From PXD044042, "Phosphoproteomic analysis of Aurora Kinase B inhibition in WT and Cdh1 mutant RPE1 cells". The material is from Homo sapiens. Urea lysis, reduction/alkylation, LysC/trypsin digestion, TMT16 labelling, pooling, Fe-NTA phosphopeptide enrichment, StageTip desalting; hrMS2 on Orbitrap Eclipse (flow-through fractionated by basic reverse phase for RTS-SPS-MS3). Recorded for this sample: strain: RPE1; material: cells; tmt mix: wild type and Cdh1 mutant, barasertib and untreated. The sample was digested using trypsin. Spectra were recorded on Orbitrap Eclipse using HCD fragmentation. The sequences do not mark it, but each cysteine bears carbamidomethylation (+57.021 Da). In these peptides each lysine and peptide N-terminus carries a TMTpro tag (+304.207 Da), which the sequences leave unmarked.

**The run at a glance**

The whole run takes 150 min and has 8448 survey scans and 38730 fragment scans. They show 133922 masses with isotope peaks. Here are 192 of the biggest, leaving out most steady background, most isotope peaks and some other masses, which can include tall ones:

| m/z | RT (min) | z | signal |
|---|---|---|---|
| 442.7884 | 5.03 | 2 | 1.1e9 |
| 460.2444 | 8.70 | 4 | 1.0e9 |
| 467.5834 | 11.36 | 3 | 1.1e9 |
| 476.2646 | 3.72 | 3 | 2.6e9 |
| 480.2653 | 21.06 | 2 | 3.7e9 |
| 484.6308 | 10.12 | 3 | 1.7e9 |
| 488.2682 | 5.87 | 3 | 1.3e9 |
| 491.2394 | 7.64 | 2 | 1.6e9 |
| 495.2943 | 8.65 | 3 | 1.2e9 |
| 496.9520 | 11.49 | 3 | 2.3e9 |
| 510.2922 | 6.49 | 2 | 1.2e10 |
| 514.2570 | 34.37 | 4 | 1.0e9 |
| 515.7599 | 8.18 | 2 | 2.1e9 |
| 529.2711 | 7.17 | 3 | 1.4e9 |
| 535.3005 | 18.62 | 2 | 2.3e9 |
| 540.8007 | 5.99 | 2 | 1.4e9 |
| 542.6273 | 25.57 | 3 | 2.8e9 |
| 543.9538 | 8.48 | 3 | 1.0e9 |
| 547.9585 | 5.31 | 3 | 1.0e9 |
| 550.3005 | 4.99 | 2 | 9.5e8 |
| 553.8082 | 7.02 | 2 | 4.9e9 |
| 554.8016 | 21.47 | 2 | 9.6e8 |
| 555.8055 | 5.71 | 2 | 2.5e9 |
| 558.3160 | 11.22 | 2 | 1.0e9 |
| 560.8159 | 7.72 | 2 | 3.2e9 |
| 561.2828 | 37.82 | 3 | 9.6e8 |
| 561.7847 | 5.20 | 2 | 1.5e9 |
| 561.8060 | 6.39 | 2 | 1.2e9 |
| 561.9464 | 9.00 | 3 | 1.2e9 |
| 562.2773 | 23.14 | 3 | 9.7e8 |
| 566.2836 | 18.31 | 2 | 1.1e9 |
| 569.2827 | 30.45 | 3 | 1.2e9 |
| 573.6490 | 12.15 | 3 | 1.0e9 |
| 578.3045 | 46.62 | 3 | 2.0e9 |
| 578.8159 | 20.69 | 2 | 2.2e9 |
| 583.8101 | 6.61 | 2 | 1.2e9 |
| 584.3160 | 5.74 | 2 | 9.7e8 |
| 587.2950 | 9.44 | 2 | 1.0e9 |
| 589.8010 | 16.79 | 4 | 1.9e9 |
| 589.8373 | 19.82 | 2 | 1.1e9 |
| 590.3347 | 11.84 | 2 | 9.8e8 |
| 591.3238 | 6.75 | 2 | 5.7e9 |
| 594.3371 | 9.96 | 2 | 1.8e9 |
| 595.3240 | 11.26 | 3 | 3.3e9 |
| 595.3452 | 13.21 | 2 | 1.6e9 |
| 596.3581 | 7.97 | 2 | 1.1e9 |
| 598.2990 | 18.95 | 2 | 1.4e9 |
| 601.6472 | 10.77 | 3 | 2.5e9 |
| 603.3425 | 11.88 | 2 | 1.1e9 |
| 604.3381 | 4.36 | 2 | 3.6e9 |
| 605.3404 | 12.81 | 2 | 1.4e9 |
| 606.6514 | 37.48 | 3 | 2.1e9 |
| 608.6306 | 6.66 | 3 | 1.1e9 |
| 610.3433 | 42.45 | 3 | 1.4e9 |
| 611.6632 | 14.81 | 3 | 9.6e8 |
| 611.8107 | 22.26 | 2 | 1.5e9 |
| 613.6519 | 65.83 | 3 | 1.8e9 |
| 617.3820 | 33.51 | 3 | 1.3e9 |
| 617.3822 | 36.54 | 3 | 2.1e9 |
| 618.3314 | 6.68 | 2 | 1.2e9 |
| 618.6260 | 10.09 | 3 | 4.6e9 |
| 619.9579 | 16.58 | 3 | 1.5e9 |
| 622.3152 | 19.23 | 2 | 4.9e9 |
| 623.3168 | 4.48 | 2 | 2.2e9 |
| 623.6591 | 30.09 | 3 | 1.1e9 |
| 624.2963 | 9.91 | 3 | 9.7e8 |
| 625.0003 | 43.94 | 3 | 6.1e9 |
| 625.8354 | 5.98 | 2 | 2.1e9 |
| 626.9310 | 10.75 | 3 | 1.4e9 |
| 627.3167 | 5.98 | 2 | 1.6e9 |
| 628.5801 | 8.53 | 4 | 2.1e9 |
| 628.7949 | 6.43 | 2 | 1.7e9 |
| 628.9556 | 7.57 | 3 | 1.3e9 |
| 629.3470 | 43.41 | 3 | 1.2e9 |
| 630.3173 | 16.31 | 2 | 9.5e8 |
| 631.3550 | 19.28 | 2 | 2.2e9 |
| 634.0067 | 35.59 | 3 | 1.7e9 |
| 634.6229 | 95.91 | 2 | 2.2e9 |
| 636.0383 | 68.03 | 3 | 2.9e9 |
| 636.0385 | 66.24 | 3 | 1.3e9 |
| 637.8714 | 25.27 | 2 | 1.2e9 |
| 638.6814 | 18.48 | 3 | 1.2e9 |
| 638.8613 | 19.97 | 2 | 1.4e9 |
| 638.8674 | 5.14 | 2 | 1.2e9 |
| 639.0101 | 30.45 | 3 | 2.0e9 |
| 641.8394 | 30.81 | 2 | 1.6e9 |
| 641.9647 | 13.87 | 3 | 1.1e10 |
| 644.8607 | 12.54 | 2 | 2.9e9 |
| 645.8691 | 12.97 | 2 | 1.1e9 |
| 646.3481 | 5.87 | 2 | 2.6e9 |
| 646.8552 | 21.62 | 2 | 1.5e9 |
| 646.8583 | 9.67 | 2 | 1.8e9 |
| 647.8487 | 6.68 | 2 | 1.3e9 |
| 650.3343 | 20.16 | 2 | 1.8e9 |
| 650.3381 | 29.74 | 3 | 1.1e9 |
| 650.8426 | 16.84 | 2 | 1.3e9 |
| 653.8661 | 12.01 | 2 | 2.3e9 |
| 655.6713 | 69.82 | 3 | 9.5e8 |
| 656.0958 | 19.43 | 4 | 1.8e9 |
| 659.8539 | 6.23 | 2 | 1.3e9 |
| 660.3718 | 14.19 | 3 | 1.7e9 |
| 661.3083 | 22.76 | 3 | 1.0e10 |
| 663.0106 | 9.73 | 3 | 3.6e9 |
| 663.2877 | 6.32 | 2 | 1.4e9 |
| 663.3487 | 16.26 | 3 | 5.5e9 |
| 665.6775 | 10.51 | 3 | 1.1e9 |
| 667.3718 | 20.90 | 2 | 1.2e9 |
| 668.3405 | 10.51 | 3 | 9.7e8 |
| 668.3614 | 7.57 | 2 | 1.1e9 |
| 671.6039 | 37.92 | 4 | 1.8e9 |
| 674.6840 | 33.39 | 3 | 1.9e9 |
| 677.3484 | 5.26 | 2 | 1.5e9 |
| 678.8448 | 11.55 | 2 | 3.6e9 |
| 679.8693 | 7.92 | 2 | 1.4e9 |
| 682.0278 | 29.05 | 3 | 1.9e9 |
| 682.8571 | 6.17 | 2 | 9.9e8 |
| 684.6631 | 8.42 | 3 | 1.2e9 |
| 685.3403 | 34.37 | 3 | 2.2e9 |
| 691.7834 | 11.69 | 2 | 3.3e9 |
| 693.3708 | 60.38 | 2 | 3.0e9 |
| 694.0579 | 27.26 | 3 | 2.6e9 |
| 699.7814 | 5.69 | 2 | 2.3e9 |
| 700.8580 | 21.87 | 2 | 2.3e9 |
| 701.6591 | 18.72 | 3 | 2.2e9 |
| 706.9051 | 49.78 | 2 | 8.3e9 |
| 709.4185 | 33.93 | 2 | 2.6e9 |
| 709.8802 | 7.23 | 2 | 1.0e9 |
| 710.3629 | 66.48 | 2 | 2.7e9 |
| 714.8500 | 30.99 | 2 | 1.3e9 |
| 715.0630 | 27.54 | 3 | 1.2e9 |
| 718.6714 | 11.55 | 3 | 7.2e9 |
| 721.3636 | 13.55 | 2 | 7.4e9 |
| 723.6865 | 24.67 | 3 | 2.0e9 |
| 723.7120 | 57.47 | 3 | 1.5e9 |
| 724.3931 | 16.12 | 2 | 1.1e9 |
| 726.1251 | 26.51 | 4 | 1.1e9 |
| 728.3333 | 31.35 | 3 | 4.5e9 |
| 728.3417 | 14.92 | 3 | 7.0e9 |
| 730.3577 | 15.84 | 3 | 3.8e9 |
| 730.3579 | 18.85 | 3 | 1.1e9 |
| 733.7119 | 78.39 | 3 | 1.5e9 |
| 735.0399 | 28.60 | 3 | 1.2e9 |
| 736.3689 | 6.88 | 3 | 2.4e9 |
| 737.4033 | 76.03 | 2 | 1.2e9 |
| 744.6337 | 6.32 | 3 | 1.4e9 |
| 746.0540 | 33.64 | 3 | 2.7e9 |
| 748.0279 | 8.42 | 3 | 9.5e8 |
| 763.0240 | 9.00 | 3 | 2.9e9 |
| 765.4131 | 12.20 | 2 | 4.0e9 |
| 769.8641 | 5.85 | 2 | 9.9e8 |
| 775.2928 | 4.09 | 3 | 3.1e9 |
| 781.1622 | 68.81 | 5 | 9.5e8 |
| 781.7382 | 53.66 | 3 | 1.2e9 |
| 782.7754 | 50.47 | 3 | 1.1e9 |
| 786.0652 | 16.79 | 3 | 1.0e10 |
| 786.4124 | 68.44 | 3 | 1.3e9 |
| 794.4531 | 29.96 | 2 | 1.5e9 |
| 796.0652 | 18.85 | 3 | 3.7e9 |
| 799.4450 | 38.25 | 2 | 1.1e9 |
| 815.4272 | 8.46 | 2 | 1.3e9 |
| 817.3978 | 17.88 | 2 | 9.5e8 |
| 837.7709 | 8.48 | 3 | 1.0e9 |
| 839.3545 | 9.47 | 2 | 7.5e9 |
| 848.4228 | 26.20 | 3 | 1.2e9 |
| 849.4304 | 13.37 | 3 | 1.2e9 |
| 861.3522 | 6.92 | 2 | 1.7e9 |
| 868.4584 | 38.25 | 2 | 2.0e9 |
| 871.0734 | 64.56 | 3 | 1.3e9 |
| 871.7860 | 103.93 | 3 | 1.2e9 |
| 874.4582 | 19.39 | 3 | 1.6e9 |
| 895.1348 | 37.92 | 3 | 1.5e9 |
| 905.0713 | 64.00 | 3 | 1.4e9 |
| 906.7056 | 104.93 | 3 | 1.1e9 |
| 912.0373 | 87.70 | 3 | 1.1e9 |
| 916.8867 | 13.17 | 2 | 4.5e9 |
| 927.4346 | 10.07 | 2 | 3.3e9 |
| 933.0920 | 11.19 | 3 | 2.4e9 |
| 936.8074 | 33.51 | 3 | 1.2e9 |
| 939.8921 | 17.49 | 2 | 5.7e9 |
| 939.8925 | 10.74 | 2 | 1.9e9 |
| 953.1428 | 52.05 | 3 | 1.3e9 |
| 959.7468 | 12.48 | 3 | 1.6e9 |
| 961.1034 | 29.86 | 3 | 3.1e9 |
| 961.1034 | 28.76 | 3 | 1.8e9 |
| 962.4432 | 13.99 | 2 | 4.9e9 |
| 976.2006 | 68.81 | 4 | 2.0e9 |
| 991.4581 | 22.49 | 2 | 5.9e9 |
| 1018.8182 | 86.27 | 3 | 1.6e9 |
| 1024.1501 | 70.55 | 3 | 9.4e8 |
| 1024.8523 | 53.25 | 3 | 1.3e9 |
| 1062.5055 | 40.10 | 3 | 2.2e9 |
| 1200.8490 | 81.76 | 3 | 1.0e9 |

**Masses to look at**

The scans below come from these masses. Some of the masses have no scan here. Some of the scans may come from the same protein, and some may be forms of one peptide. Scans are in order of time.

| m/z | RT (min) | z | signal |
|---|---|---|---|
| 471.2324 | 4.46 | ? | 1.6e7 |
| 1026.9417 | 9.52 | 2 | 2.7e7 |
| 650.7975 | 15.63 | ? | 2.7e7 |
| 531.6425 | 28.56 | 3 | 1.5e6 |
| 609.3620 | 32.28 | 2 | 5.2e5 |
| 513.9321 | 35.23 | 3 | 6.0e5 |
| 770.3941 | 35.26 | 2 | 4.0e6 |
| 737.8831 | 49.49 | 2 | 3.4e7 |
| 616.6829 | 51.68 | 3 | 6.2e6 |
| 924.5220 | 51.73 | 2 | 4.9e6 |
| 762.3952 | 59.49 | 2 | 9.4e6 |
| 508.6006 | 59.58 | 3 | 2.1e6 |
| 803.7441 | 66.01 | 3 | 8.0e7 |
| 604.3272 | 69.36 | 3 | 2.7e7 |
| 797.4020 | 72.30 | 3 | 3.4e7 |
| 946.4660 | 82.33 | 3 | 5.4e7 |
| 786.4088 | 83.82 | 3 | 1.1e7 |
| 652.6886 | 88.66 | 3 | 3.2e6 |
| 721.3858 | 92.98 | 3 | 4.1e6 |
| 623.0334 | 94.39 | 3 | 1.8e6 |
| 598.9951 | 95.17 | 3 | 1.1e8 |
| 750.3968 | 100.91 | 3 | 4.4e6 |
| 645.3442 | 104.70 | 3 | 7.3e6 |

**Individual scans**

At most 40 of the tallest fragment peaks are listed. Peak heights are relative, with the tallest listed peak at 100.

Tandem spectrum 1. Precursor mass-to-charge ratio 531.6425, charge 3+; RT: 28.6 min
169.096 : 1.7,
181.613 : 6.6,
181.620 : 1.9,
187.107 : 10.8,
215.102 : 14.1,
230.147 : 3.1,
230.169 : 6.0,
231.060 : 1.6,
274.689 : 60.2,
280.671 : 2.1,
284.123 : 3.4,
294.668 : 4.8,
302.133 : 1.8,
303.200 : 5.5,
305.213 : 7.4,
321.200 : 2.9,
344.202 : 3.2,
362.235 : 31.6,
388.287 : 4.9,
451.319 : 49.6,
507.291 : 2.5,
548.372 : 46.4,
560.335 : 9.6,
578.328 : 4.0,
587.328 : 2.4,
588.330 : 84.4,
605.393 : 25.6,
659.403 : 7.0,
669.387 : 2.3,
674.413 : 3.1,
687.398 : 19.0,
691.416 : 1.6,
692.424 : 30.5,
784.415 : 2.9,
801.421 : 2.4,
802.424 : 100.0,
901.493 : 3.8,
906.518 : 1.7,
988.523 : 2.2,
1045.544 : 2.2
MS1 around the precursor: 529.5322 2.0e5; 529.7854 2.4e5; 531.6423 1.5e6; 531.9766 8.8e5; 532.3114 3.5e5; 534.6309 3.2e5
Matched peaks: y1 (451.319), y2 (548.372), y2^2+ (274.689), y3 (605.393), y3^2+ (303.200), y4 (692.424), y6 (906.518), b1 (362.235), b3 (588.330), b4 (687.398), b5 (802.424), b6 (901.493), b7 (988.523), b8 (1045.544), y4-18 (674.413), b4-18 (669.387), b5-18 (784.415), a3 (560.335), a4 (659.403), int VS-18 (169.096), int VS (187.107), int VD (215.102), int DVS-18 (284.123), int DVS (302.133), tag ion (305.213)
Sequence: GPEVDVSGPK 99%

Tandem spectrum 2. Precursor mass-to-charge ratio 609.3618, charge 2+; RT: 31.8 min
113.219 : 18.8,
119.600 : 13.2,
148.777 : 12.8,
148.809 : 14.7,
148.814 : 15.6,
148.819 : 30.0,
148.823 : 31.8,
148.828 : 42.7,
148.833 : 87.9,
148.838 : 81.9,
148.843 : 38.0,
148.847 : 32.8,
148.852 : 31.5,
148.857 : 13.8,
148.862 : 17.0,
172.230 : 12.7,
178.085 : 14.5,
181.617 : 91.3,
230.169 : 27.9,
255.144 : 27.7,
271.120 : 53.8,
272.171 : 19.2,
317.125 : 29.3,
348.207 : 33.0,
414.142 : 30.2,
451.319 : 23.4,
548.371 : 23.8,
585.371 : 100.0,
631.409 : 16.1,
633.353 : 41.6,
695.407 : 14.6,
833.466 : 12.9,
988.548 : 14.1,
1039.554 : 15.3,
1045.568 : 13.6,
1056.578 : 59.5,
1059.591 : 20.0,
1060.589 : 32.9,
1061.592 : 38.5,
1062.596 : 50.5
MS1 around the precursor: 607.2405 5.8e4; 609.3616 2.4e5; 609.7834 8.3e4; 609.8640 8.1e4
Matched peaks: y2 (272.171), y5 (585.371), b4 (633.353), b6 (833.466), y2-17 (255.144)
Sequence: GGVDVTLPR 90%

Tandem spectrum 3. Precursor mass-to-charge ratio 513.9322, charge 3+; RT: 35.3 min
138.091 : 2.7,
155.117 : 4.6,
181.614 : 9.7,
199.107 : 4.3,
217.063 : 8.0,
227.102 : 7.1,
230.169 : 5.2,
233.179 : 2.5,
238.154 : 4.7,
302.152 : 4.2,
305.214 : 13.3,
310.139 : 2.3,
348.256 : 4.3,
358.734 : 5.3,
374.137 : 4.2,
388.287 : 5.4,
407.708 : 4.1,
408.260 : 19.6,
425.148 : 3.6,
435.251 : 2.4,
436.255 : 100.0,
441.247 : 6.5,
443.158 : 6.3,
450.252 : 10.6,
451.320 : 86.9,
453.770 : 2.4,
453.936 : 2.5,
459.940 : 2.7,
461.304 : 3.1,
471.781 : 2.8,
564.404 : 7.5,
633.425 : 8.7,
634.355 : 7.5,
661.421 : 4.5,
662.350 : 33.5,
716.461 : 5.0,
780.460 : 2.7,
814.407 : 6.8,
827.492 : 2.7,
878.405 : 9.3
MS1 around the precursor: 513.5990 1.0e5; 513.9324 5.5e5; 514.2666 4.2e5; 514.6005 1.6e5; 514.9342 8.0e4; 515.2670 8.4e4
Matched peaks: y1 (451.320), y2 (564.404), b1 (436.255), b3 (662.350), y3-98 (633.425), y4-98 (780.460), b5-98 (878.405), a1 (408.260), a3 (634.355), int PE-28 (199.107), int PE (227.102), int PEM[Oxidation] (374.137), tag ion (305.214)
Sequence: MPEM[Oxidation]S[Phospho]IK 99%

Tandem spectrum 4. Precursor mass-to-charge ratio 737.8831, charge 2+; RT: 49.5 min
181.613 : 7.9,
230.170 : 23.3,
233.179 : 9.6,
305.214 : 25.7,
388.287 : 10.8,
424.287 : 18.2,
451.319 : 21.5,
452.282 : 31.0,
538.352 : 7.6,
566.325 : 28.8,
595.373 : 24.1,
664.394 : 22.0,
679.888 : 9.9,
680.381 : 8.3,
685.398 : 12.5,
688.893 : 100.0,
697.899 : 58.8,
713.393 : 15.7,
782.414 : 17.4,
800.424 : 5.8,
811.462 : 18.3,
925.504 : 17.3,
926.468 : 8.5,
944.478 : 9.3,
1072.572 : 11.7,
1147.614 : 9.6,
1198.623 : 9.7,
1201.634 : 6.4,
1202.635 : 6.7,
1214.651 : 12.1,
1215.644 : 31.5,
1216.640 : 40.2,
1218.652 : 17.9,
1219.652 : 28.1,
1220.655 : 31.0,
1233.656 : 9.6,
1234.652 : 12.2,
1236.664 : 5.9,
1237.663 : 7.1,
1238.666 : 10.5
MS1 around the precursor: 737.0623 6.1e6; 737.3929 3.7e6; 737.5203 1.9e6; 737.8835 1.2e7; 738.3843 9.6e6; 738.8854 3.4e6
Matched peaks: y1 (451.319), y2 (538.352), y3 (595.373), b1 (452.282), b2 (566.325), b3 (713.393), y4-98 (664.394), y5-98 (811.462), y6-98 (925.504), b4-98 (782.414), b6-98 (926.468), a1 (424.287), a3 (685.398), prec-98^2+ (688.893), tag ion (305.214)
Sequence: FNFS[Phospho]GSK 98%

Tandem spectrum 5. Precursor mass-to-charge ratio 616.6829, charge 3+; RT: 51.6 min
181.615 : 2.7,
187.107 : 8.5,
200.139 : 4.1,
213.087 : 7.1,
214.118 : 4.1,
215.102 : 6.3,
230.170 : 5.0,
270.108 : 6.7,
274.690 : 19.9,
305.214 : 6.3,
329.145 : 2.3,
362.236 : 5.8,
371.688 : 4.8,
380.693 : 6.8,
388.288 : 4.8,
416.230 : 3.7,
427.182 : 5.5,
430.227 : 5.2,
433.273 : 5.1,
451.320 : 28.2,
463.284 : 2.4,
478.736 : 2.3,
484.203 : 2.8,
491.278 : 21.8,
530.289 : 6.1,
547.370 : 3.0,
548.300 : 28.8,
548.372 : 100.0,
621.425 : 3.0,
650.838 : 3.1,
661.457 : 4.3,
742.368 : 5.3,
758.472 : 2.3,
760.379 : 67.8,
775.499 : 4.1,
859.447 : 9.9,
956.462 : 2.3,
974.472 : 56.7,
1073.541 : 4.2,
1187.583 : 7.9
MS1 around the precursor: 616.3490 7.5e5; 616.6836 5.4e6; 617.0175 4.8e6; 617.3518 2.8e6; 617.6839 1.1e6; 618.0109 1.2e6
Matched peaks: y1 (451.320), y2 (548.372), y2^2+ (274.690), y3 (661.457), y4 (775.499), b1 (362.236), b2 (491.278), b3 (548.300), b5 (760.379), b6 (859.447), b7 (974.472), b8 (1073.541), b9 (1187.583), y4-17 (758.472), b3-18 (530.289), b5-18 (742.368), b7-18 (956.462), a2 (463.284), int DV-28 (187.107), int PD (213.087), int VN (214.118), int DV (215.102), int GPD (270.108), int DVN (329.145), int PDVD (427.182), tag ion (305.214)
Sequence: GEGPDVDVNLPK 99%

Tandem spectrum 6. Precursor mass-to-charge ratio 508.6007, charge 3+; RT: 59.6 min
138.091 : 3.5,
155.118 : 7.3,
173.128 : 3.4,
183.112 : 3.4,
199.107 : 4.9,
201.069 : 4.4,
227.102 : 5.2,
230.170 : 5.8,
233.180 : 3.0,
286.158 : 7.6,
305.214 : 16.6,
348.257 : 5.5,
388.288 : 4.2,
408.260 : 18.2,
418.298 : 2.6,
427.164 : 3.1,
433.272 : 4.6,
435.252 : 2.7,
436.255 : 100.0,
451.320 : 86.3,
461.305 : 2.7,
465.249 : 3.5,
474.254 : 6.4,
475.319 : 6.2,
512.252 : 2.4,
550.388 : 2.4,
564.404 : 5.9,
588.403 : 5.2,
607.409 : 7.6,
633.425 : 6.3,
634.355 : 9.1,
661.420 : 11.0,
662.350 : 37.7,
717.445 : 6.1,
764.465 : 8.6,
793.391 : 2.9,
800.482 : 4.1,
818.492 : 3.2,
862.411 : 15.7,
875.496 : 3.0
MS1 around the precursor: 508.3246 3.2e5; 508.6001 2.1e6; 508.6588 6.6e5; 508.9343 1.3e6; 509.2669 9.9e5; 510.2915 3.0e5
Against scan 3, this peptide measures about 15.99 Da lighter. Recurring here: that scan's b1, b3, y1 and y2.
Matched peaks: y1 (451.320), y2 (564.404), b1 (436.255), b3 (662.350), b4 (793.391), y3-98 (633.425), y4-98 (764.465), b5-98 (862.411), a1 (408.260), a3 (634.355), int PE-28 (199.107), int PE (227.102), tag ion (305.214)
Sequence: MPEMS[Phospho]IK 99%

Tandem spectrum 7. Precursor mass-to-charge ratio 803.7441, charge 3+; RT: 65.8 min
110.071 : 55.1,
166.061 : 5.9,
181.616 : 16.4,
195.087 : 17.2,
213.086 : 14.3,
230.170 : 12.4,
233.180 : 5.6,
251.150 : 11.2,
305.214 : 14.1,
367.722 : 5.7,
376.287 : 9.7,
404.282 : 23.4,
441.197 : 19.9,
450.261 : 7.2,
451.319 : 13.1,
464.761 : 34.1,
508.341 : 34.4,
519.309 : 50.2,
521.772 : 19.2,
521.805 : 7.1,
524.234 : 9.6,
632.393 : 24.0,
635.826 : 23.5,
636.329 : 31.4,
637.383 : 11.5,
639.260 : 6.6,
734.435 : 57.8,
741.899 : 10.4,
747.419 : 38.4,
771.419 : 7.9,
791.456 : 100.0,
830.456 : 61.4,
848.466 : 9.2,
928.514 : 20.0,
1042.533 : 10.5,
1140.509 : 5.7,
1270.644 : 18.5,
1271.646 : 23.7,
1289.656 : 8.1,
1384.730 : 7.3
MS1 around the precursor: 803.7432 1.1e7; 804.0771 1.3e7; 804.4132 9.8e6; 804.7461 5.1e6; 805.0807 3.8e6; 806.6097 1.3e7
Matched peaks: y1 (451.319), y2 (508.341), y3 (637.383), y4 (734.435), y4^2+ (367.722), y5 (791.456), y6 (928.514), y6^2+ (464.761), y10 (1384.730), b1 (404.282), b2 (519.309), b3 (632.393), b4 (747.419), b7 (1140.509), b5-98 (830.456), b7-98 (1042.533), b9-98 (1270.644), a1 (376.287), int HG (195.087), int PD (213.086), int IH (251.150), int PDID (441.197), imm H (110.071), tag ion (305.214), b9-98 M+1 (1271.646)
Sequence: VDIDT[Phospho]PDIDIHGPEGK 99%

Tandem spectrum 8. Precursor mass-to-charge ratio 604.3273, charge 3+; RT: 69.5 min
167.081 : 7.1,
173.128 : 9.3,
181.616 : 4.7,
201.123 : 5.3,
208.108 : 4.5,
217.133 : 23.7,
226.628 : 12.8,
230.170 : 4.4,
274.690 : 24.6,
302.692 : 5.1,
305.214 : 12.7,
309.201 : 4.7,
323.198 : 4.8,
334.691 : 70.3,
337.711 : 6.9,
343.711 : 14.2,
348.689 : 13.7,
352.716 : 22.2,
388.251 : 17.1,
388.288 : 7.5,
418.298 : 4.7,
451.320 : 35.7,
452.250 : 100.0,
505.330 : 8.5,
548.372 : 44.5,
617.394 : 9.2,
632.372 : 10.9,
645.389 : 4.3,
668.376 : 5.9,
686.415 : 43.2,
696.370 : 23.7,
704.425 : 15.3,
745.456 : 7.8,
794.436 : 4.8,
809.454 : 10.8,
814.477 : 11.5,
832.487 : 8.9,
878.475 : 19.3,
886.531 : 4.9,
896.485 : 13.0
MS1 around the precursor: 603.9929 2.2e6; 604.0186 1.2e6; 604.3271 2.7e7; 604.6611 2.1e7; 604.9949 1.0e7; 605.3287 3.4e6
Matched peaks: y1 (451.320), y2 (548.372), y2^2+ (274.690), b1 (452.250), b3 (696.370), b4 (809.454), b5 (896.485), y3-98 (617.394), y3-98^2+ (309.201), y4-98 (704.425), y4-98^2+ (352.716), b3-64 (632.372), b4-64 (745.456), b5-64 (832.487), b5-18 (878.475), a3 (668.376), int LS-28 (173.128), int LS (201.123), tag ion (305.214)
Sequence: M[Oxidation]PFLSISS[Phospho]PK 95%

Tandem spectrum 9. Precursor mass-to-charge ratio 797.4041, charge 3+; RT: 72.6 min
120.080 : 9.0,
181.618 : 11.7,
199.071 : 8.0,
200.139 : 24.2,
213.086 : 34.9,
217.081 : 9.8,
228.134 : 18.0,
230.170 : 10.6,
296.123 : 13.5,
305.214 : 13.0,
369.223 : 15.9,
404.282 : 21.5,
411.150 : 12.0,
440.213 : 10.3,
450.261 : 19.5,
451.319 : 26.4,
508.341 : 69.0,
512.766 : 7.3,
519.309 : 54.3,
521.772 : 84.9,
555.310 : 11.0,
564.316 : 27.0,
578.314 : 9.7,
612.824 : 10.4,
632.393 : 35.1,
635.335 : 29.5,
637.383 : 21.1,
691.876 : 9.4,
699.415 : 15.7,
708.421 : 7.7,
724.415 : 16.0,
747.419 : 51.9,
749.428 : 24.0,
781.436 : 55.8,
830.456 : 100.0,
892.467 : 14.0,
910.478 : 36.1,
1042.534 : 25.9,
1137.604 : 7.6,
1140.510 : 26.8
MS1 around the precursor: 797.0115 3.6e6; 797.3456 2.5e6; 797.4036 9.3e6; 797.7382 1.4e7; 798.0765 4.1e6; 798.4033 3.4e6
Matched peaks: y1 (451.319), y2 (508.341), y3 (637.383), y4 (724.415), y5 (781.436), y6 (910.478), y8 (1137.604), b1 (404.282), b2 (519.309), b3 (632.393), b4 (747.419), b7 (1140.510), y6-18 (892.467), b5-98 (830.456), b7-98 (1042.534), int SE-18 (199.071), int IN-28 (200.139), int PD (213.086), int SE (217.081), int IN (228.134), int PDIN (440.213), tag ion (305.214)
Sequence: VDIDT[Phospho]PDINIEGSEGK 99%

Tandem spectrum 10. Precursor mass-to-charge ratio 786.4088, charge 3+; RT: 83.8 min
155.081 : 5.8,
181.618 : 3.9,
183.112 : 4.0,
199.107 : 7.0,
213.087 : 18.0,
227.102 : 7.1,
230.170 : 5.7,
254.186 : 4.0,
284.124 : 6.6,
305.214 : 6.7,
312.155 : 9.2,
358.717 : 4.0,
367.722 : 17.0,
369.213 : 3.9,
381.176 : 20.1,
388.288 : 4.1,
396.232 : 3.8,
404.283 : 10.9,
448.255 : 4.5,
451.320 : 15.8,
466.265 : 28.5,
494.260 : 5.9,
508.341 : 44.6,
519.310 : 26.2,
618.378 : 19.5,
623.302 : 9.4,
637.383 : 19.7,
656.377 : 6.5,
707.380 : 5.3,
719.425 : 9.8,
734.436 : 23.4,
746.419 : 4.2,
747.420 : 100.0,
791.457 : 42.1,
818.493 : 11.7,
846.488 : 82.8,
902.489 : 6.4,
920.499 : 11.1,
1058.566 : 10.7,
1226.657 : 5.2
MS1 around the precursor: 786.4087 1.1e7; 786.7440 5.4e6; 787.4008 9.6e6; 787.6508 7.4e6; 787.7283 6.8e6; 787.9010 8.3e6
Matched peaks: y1 (451.320), y2 (508.341), y3 (637.383), y4 (734.436), y4^2+ (367.722), y5 (791.457), y5^2+ (396.232), y6 (920.499), b1 (404.283), b2 (519.310), b3 (618.378), b4 (747.420), b5 (846.488), b7 (1058.566), y4-18^2+ (358.717), y6-18 (902.489), y11-98^2+ (707.380), b9-98 (1226.657), a4 (719.425), a5 (818.493), int GP (155.081), int PE-28 (199.107), int PD (213.087), int PE (227.102), int EGP (284.124), int VPD (312.155), tag ion (305.214)
Sequence: VDVEVPDVS[Phospho]LEGPEGK 99%

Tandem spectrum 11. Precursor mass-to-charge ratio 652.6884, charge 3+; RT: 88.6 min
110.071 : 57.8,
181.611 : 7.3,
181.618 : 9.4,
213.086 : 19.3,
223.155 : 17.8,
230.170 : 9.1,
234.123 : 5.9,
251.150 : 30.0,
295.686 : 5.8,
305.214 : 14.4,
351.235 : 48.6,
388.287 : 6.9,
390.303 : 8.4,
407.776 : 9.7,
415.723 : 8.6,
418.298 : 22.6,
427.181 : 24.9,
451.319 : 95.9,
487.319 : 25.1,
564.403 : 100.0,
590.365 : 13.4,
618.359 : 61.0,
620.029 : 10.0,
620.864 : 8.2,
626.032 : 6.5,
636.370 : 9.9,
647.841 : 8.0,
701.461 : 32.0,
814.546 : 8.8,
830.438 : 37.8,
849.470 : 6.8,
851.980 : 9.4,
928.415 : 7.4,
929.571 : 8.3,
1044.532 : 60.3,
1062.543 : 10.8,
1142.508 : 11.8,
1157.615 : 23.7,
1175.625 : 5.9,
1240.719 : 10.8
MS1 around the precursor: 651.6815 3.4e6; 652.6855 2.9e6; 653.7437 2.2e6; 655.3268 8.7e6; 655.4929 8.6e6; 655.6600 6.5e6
Matched peaks: y1 (451.319), y2 (564.403), y3 (701.461), y3^2+ (351.235), y4 (814.546), y4^2+ (407.776), y5 (929.571), y8 (1240.719), y8^2+ (620.864), b1 (418.298), b5 (928.415), b7 (1142.508), b2-98 (487.319), b3-98 (618.359), b5-98 (830.438), b7-98 (1044.532), b8-98 (1157.615), b9-98^2+ (647.841), a1 (390.303), prec-98^3+ (620.029), int PD (213.086), int LH-28 (223.155), int LH (251.150), int PDVD (427.181), imm H (110.071), tag ion (305.214)
Sequence: IS[Phospho]MPDVDLHLK 99%

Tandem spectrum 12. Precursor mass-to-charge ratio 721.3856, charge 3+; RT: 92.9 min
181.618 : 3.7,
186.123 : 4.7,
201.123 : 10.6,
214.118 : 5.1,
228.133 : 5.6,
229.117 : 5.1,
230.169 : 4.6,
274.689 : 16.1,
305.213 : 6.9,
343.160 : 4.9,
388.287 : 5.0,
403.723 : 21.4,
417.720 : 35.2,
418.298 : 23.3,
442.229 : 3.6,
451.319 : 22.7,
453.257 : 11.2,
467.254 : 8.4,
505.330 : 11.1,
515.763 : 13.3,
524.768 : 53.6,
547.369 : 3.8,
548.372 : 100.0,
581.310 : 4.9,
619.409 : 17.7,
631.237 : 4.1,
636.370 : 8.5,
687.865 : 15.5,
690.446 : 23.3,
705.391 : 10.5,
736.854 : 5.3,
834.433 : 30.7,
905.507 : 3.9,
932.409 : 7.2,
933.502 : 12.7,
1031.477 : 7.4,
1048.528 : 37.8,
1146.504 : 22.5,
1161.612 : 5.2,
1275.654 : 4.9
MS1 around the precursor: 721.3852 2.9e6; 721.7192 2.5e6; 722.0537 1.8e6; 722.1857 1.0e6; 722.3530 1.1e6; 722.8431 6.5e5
Matched peaks: y1 (451.319), y2 (548.372), y2^2+ (274.689), y3 (619.409), y4 (690.446), b1 (418.298), b2 (505.330), b3 (636.370), b5 (932.409), b6 (1031.477), b7 (1146.504), b4-98 (705.391), b5-98 (834.433), b6-98 (933.502), b7-98 (1048.528), b8-98 (1161.612), b9-98 (1275.654), int NV-28 (186.123), int EV-28 (201.123), int NV (214.118), int LN (228.133), int EV (229.117), int DLN (343.160), int VDLN (442.229), tag ion (305.213)
Sequence: ISMS[Phospho]EVDLNVAAPK 99%

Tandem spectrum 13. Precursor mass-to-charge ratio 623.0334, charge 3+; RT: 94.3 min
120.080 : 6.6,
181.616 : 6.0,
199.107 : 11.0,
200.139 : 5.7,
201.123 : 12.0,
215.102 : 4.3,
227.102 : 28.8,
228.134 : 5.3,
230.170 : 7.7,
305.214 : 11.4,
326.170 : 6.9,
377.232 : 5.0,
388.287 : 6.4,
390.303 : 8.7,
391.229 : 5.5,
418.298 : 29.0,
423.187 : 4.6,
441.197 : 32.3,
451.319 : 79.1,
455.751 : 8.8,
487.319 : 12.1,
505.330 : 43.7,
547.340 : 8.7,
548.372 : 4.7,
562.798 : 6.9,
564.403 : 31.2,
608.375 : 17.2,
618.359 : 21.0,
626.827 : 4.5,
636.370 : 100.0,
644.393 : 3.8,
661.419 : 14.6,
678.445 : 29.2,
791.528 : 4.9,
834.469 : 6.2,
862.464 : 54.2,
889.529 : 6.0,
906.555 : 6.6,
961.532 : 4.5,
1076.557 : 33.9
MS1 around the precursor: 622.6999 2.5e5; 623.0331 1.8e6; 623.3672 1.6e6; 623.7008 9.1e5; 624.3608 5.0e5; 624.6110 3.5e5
Matched peaks: y1 (451.319), y2 (564.403), y3 (678.445), y4 (791.528), y5 (906.555), b1 (418.298), b2 (505.330), b3 (636.370), b5 (862.464), b6 (961.532), b7 (1076.557), y3-17 (661.419), y5-17 (889.529), b2-18 (487.319), b3-18 (618.359), a1 (390.303), a3 (608.375), a5 (834.469), int PE-28 (199.107), int LN-28 (200.139), int VD (215.102), int PE (227.102), int LN (228.134), int PEV (326.170), int PEVD (441.197), tag ion (305.214)
Sequence: ISMPEVDLNLK 98%

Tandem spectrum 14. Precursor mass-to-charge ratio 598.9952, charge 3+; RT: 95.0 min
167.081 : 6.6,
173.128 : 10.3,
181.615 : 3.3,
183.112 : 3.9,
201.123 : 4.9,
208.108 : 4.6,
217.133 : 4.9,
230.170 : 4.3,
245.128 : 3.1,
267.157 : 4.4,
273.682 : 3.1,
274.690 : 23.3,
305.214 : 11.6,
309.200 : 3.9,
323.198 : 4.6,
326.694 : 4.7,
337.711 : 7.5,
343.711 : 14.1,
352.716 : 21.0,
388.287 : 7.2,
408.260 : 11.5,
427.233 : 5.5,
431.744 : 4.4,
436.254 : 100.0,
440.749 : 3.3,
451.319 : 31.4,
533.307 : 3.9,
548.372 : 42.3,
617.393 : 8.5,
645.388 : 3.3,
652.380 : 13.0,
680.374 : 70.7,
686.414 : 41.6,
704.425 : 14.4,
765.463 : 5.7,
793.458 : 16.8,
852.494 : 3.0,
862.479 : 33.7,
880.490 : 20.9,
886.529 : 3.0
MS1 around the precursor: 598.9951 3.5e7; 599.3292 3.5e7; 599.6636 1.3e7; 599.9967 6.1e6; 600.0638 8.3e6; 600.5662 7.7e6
Against scan 8, the neutral mass is about 16.00 Da lighter. Shared peaks include scan 8's y1, y2 and y2^2+. Moved by the same mass: scan 8's b1 to 436.254, b3 to 680.374, b4 to 793.458, b5 to 880.490.
Matched peaks: y1 (451.319), y2 (548.372), y2^2+ (274.690), b1 (436.254), b2 (533.307), b3 (680.374), b4 (793.458), b5 (880.490), y3-98 (617.393), y3-98^2+ (309.200), y4-98 (704.425), y4-98^2+ (352.716), b5-18 (862.479), a1 (408.260), a3 (652.380), a4 (765.463), a5 (852.494), int LS-28 (173.128), int LS-18 (183.112), int LS (201.123), int PF-28 (217.133), int PF (245.128), tag ion (305.214)
Sequence: MPFLSISS[Phospho]PK 98%

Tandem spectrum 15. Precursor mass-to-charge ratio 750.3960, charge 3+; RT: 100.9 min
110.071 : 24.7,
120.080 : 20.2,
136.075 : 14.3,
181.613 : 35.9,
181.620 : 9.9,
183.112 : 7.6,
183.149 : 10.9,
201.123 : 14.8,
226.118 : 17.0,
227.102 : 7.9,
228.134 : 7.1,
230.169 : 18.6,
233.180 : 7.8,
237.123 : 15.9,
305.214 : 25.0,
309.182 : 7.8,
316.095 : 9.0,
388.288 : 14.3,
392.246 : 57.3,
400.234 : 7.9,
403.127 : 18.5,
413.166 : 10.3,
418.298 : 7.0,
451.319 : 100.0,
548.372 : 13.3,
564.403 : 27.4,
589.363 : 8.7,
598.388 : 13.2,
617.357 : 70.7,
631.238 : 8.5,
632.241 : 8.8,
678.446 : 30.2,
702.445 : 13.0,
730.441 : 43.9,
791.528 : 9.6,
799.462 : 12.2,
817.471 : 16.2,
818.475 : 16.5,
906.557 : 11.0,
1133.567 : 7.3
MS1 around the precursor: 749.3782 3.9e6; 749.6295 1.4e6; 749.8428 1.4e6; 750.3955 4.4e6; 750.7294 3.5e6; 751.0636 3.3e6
Matched peaks: y1 (451.319), y2 (564.403), y3 (678.446), y4 (791.528), y5 (906.557), b1 (392.246), b3 (617.357), b4 (730.441), b5 (817.471), b5-18 (799.462), a3 (589.363), a4 (702.445), int IS-18 (183.112), int IS (201.123), int PQ (226.118), int LN (228.134), tag ion (305.214), b5 M+1 (818.475)
Sequence: SPQISMS[Phospho]DIDLNLK 85% / SPQIS[Phospho]MSDIDLNLK 15%

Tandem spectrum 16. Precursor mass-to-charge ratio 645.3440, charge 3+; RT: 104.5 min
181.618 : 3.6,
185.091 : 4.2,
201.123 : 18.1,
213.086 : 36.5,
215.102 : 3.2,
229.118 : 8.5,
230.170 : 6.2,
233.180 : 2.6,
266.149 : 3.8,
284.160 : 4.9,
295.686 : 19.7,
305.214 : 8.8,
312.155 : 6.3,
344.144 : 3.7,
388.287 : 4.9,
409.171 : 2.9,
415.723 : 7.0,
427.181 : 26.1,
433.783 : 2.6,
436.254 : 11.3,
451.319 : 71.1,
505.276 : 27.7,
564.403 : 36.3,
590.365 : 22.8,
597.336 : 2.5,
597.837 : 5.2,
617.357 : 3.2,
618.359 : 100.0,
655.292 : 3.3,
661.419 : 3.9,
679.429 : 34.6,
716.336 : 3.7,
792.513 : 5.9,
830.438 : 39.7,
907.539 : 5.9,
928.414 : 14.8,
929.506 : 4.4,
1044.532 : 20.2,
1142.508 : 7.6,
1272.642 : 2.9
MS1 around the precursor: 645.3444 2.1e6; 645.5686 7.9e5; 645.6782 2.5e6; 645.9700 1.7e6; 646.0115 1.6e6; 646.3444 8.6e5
Matched peaks: y1 (451.319), y2 (564.403), y3 (679.429), y4 (792.513), y5 (907.539), b1 (436.254), b3 (716.336), b5 (928.414), b7 (1142.508), y3-18 (661.419), b2-98 (505.276), b3-98 (618.359), b5-98 (830.438), b6-98 (929.506), b7-98 (1044.532), b9-98 (1272.642), int PD-28 (185.091), int DL-28 (201.123), int PD (213.086), int DV (215.102), int DL (229.118), int PDV (312.155), int DLD (344.144), int PDVD (427.181), int PDVDLD (655.292), tag ion (305.214)
Sequence: MS[Phospho]LPDVDLDLK 99%

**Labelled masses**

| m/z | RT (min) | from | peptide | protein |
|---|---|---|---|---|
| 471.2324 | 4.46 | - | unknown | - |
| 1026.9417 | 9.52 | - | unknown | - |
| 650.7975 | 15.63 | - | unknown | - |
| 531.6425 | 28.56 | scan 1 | GPEVDVSGPK | AHNAK |
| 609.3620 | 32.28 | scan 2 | GGVDVTLPR | AHNAK |
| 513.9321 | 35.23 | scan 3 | MPEM[Oxidation]S[Phospho]IK | AHNAK |
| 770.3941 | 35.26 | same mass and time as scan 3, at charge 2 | MPEM[Oxidation]S[Phospho]IK | AHNAK |
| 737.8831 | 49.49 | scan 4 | FNFS[Phospho]GSK | AHNAK |
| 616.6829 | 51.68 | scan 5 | GEGPDVDVNLPK | AHNAK |
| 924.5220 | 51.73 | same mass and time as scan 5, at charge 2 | GEGPDVDVNLPK | AHNAK |
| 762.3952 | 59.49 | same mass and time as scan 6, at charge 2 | MPEMS[Phospho]IK | AHNAK |
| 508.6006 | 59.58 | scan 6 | MPEMS[Phospho]IK | AHNAK |
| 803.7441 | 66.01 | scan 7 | VDIDT[Phospho]PDIDIHGPEGK | AHNAK |
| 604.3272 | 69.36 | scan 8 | M[Oxidation]PFLSISS[Phospho]PK | AHNAK |
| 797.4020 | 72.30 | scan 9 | VDIDT[Phospho]PDINIEGSEGK | AHNAK |
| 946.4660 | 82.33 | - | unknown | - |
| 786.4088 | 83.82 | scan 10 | VDVEVPDVS[Phospho]LEGPEGK | AHNAK |
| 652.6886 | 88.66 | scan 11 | IS[Phospho]MPDVDLHLK | AHNAK |
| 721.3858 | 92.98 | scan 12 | ISMS[Phospho]EVDLNVAAPK | AHNAK |
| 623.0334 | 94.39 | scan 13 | ISMPEVDLNLK | AHNAK |
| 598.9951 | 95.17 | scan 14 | MPFLSISS[Phospho]PK | AHNAK |
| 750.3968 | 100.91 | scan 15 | SPQISMS[Phospho]DIDLNLK (site uncertain) | AHNAK |
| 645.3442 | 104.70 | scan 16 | MS[Phospho]LPDVDLDLK | AHNAK |

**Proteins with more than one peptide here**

- Scans 1, 2, 3, 4, 5, 6, 7, 8, 9, 10, 11, 12, 13, 14, 15 and 16: 14 peptides of Neuroblast differentiation-associated protein AHNAK (AHNAK, Q09666). These scans cover residues 569-582, 585-593, 818-828, 1067-1077, 1290-1305, 1441-1447, 2781-2792, 3331-3340, 3357-3363, 3405-3414, 3712-3727, 4096-4111, 4129-4139 and 4516-4529 of its 5890 residues.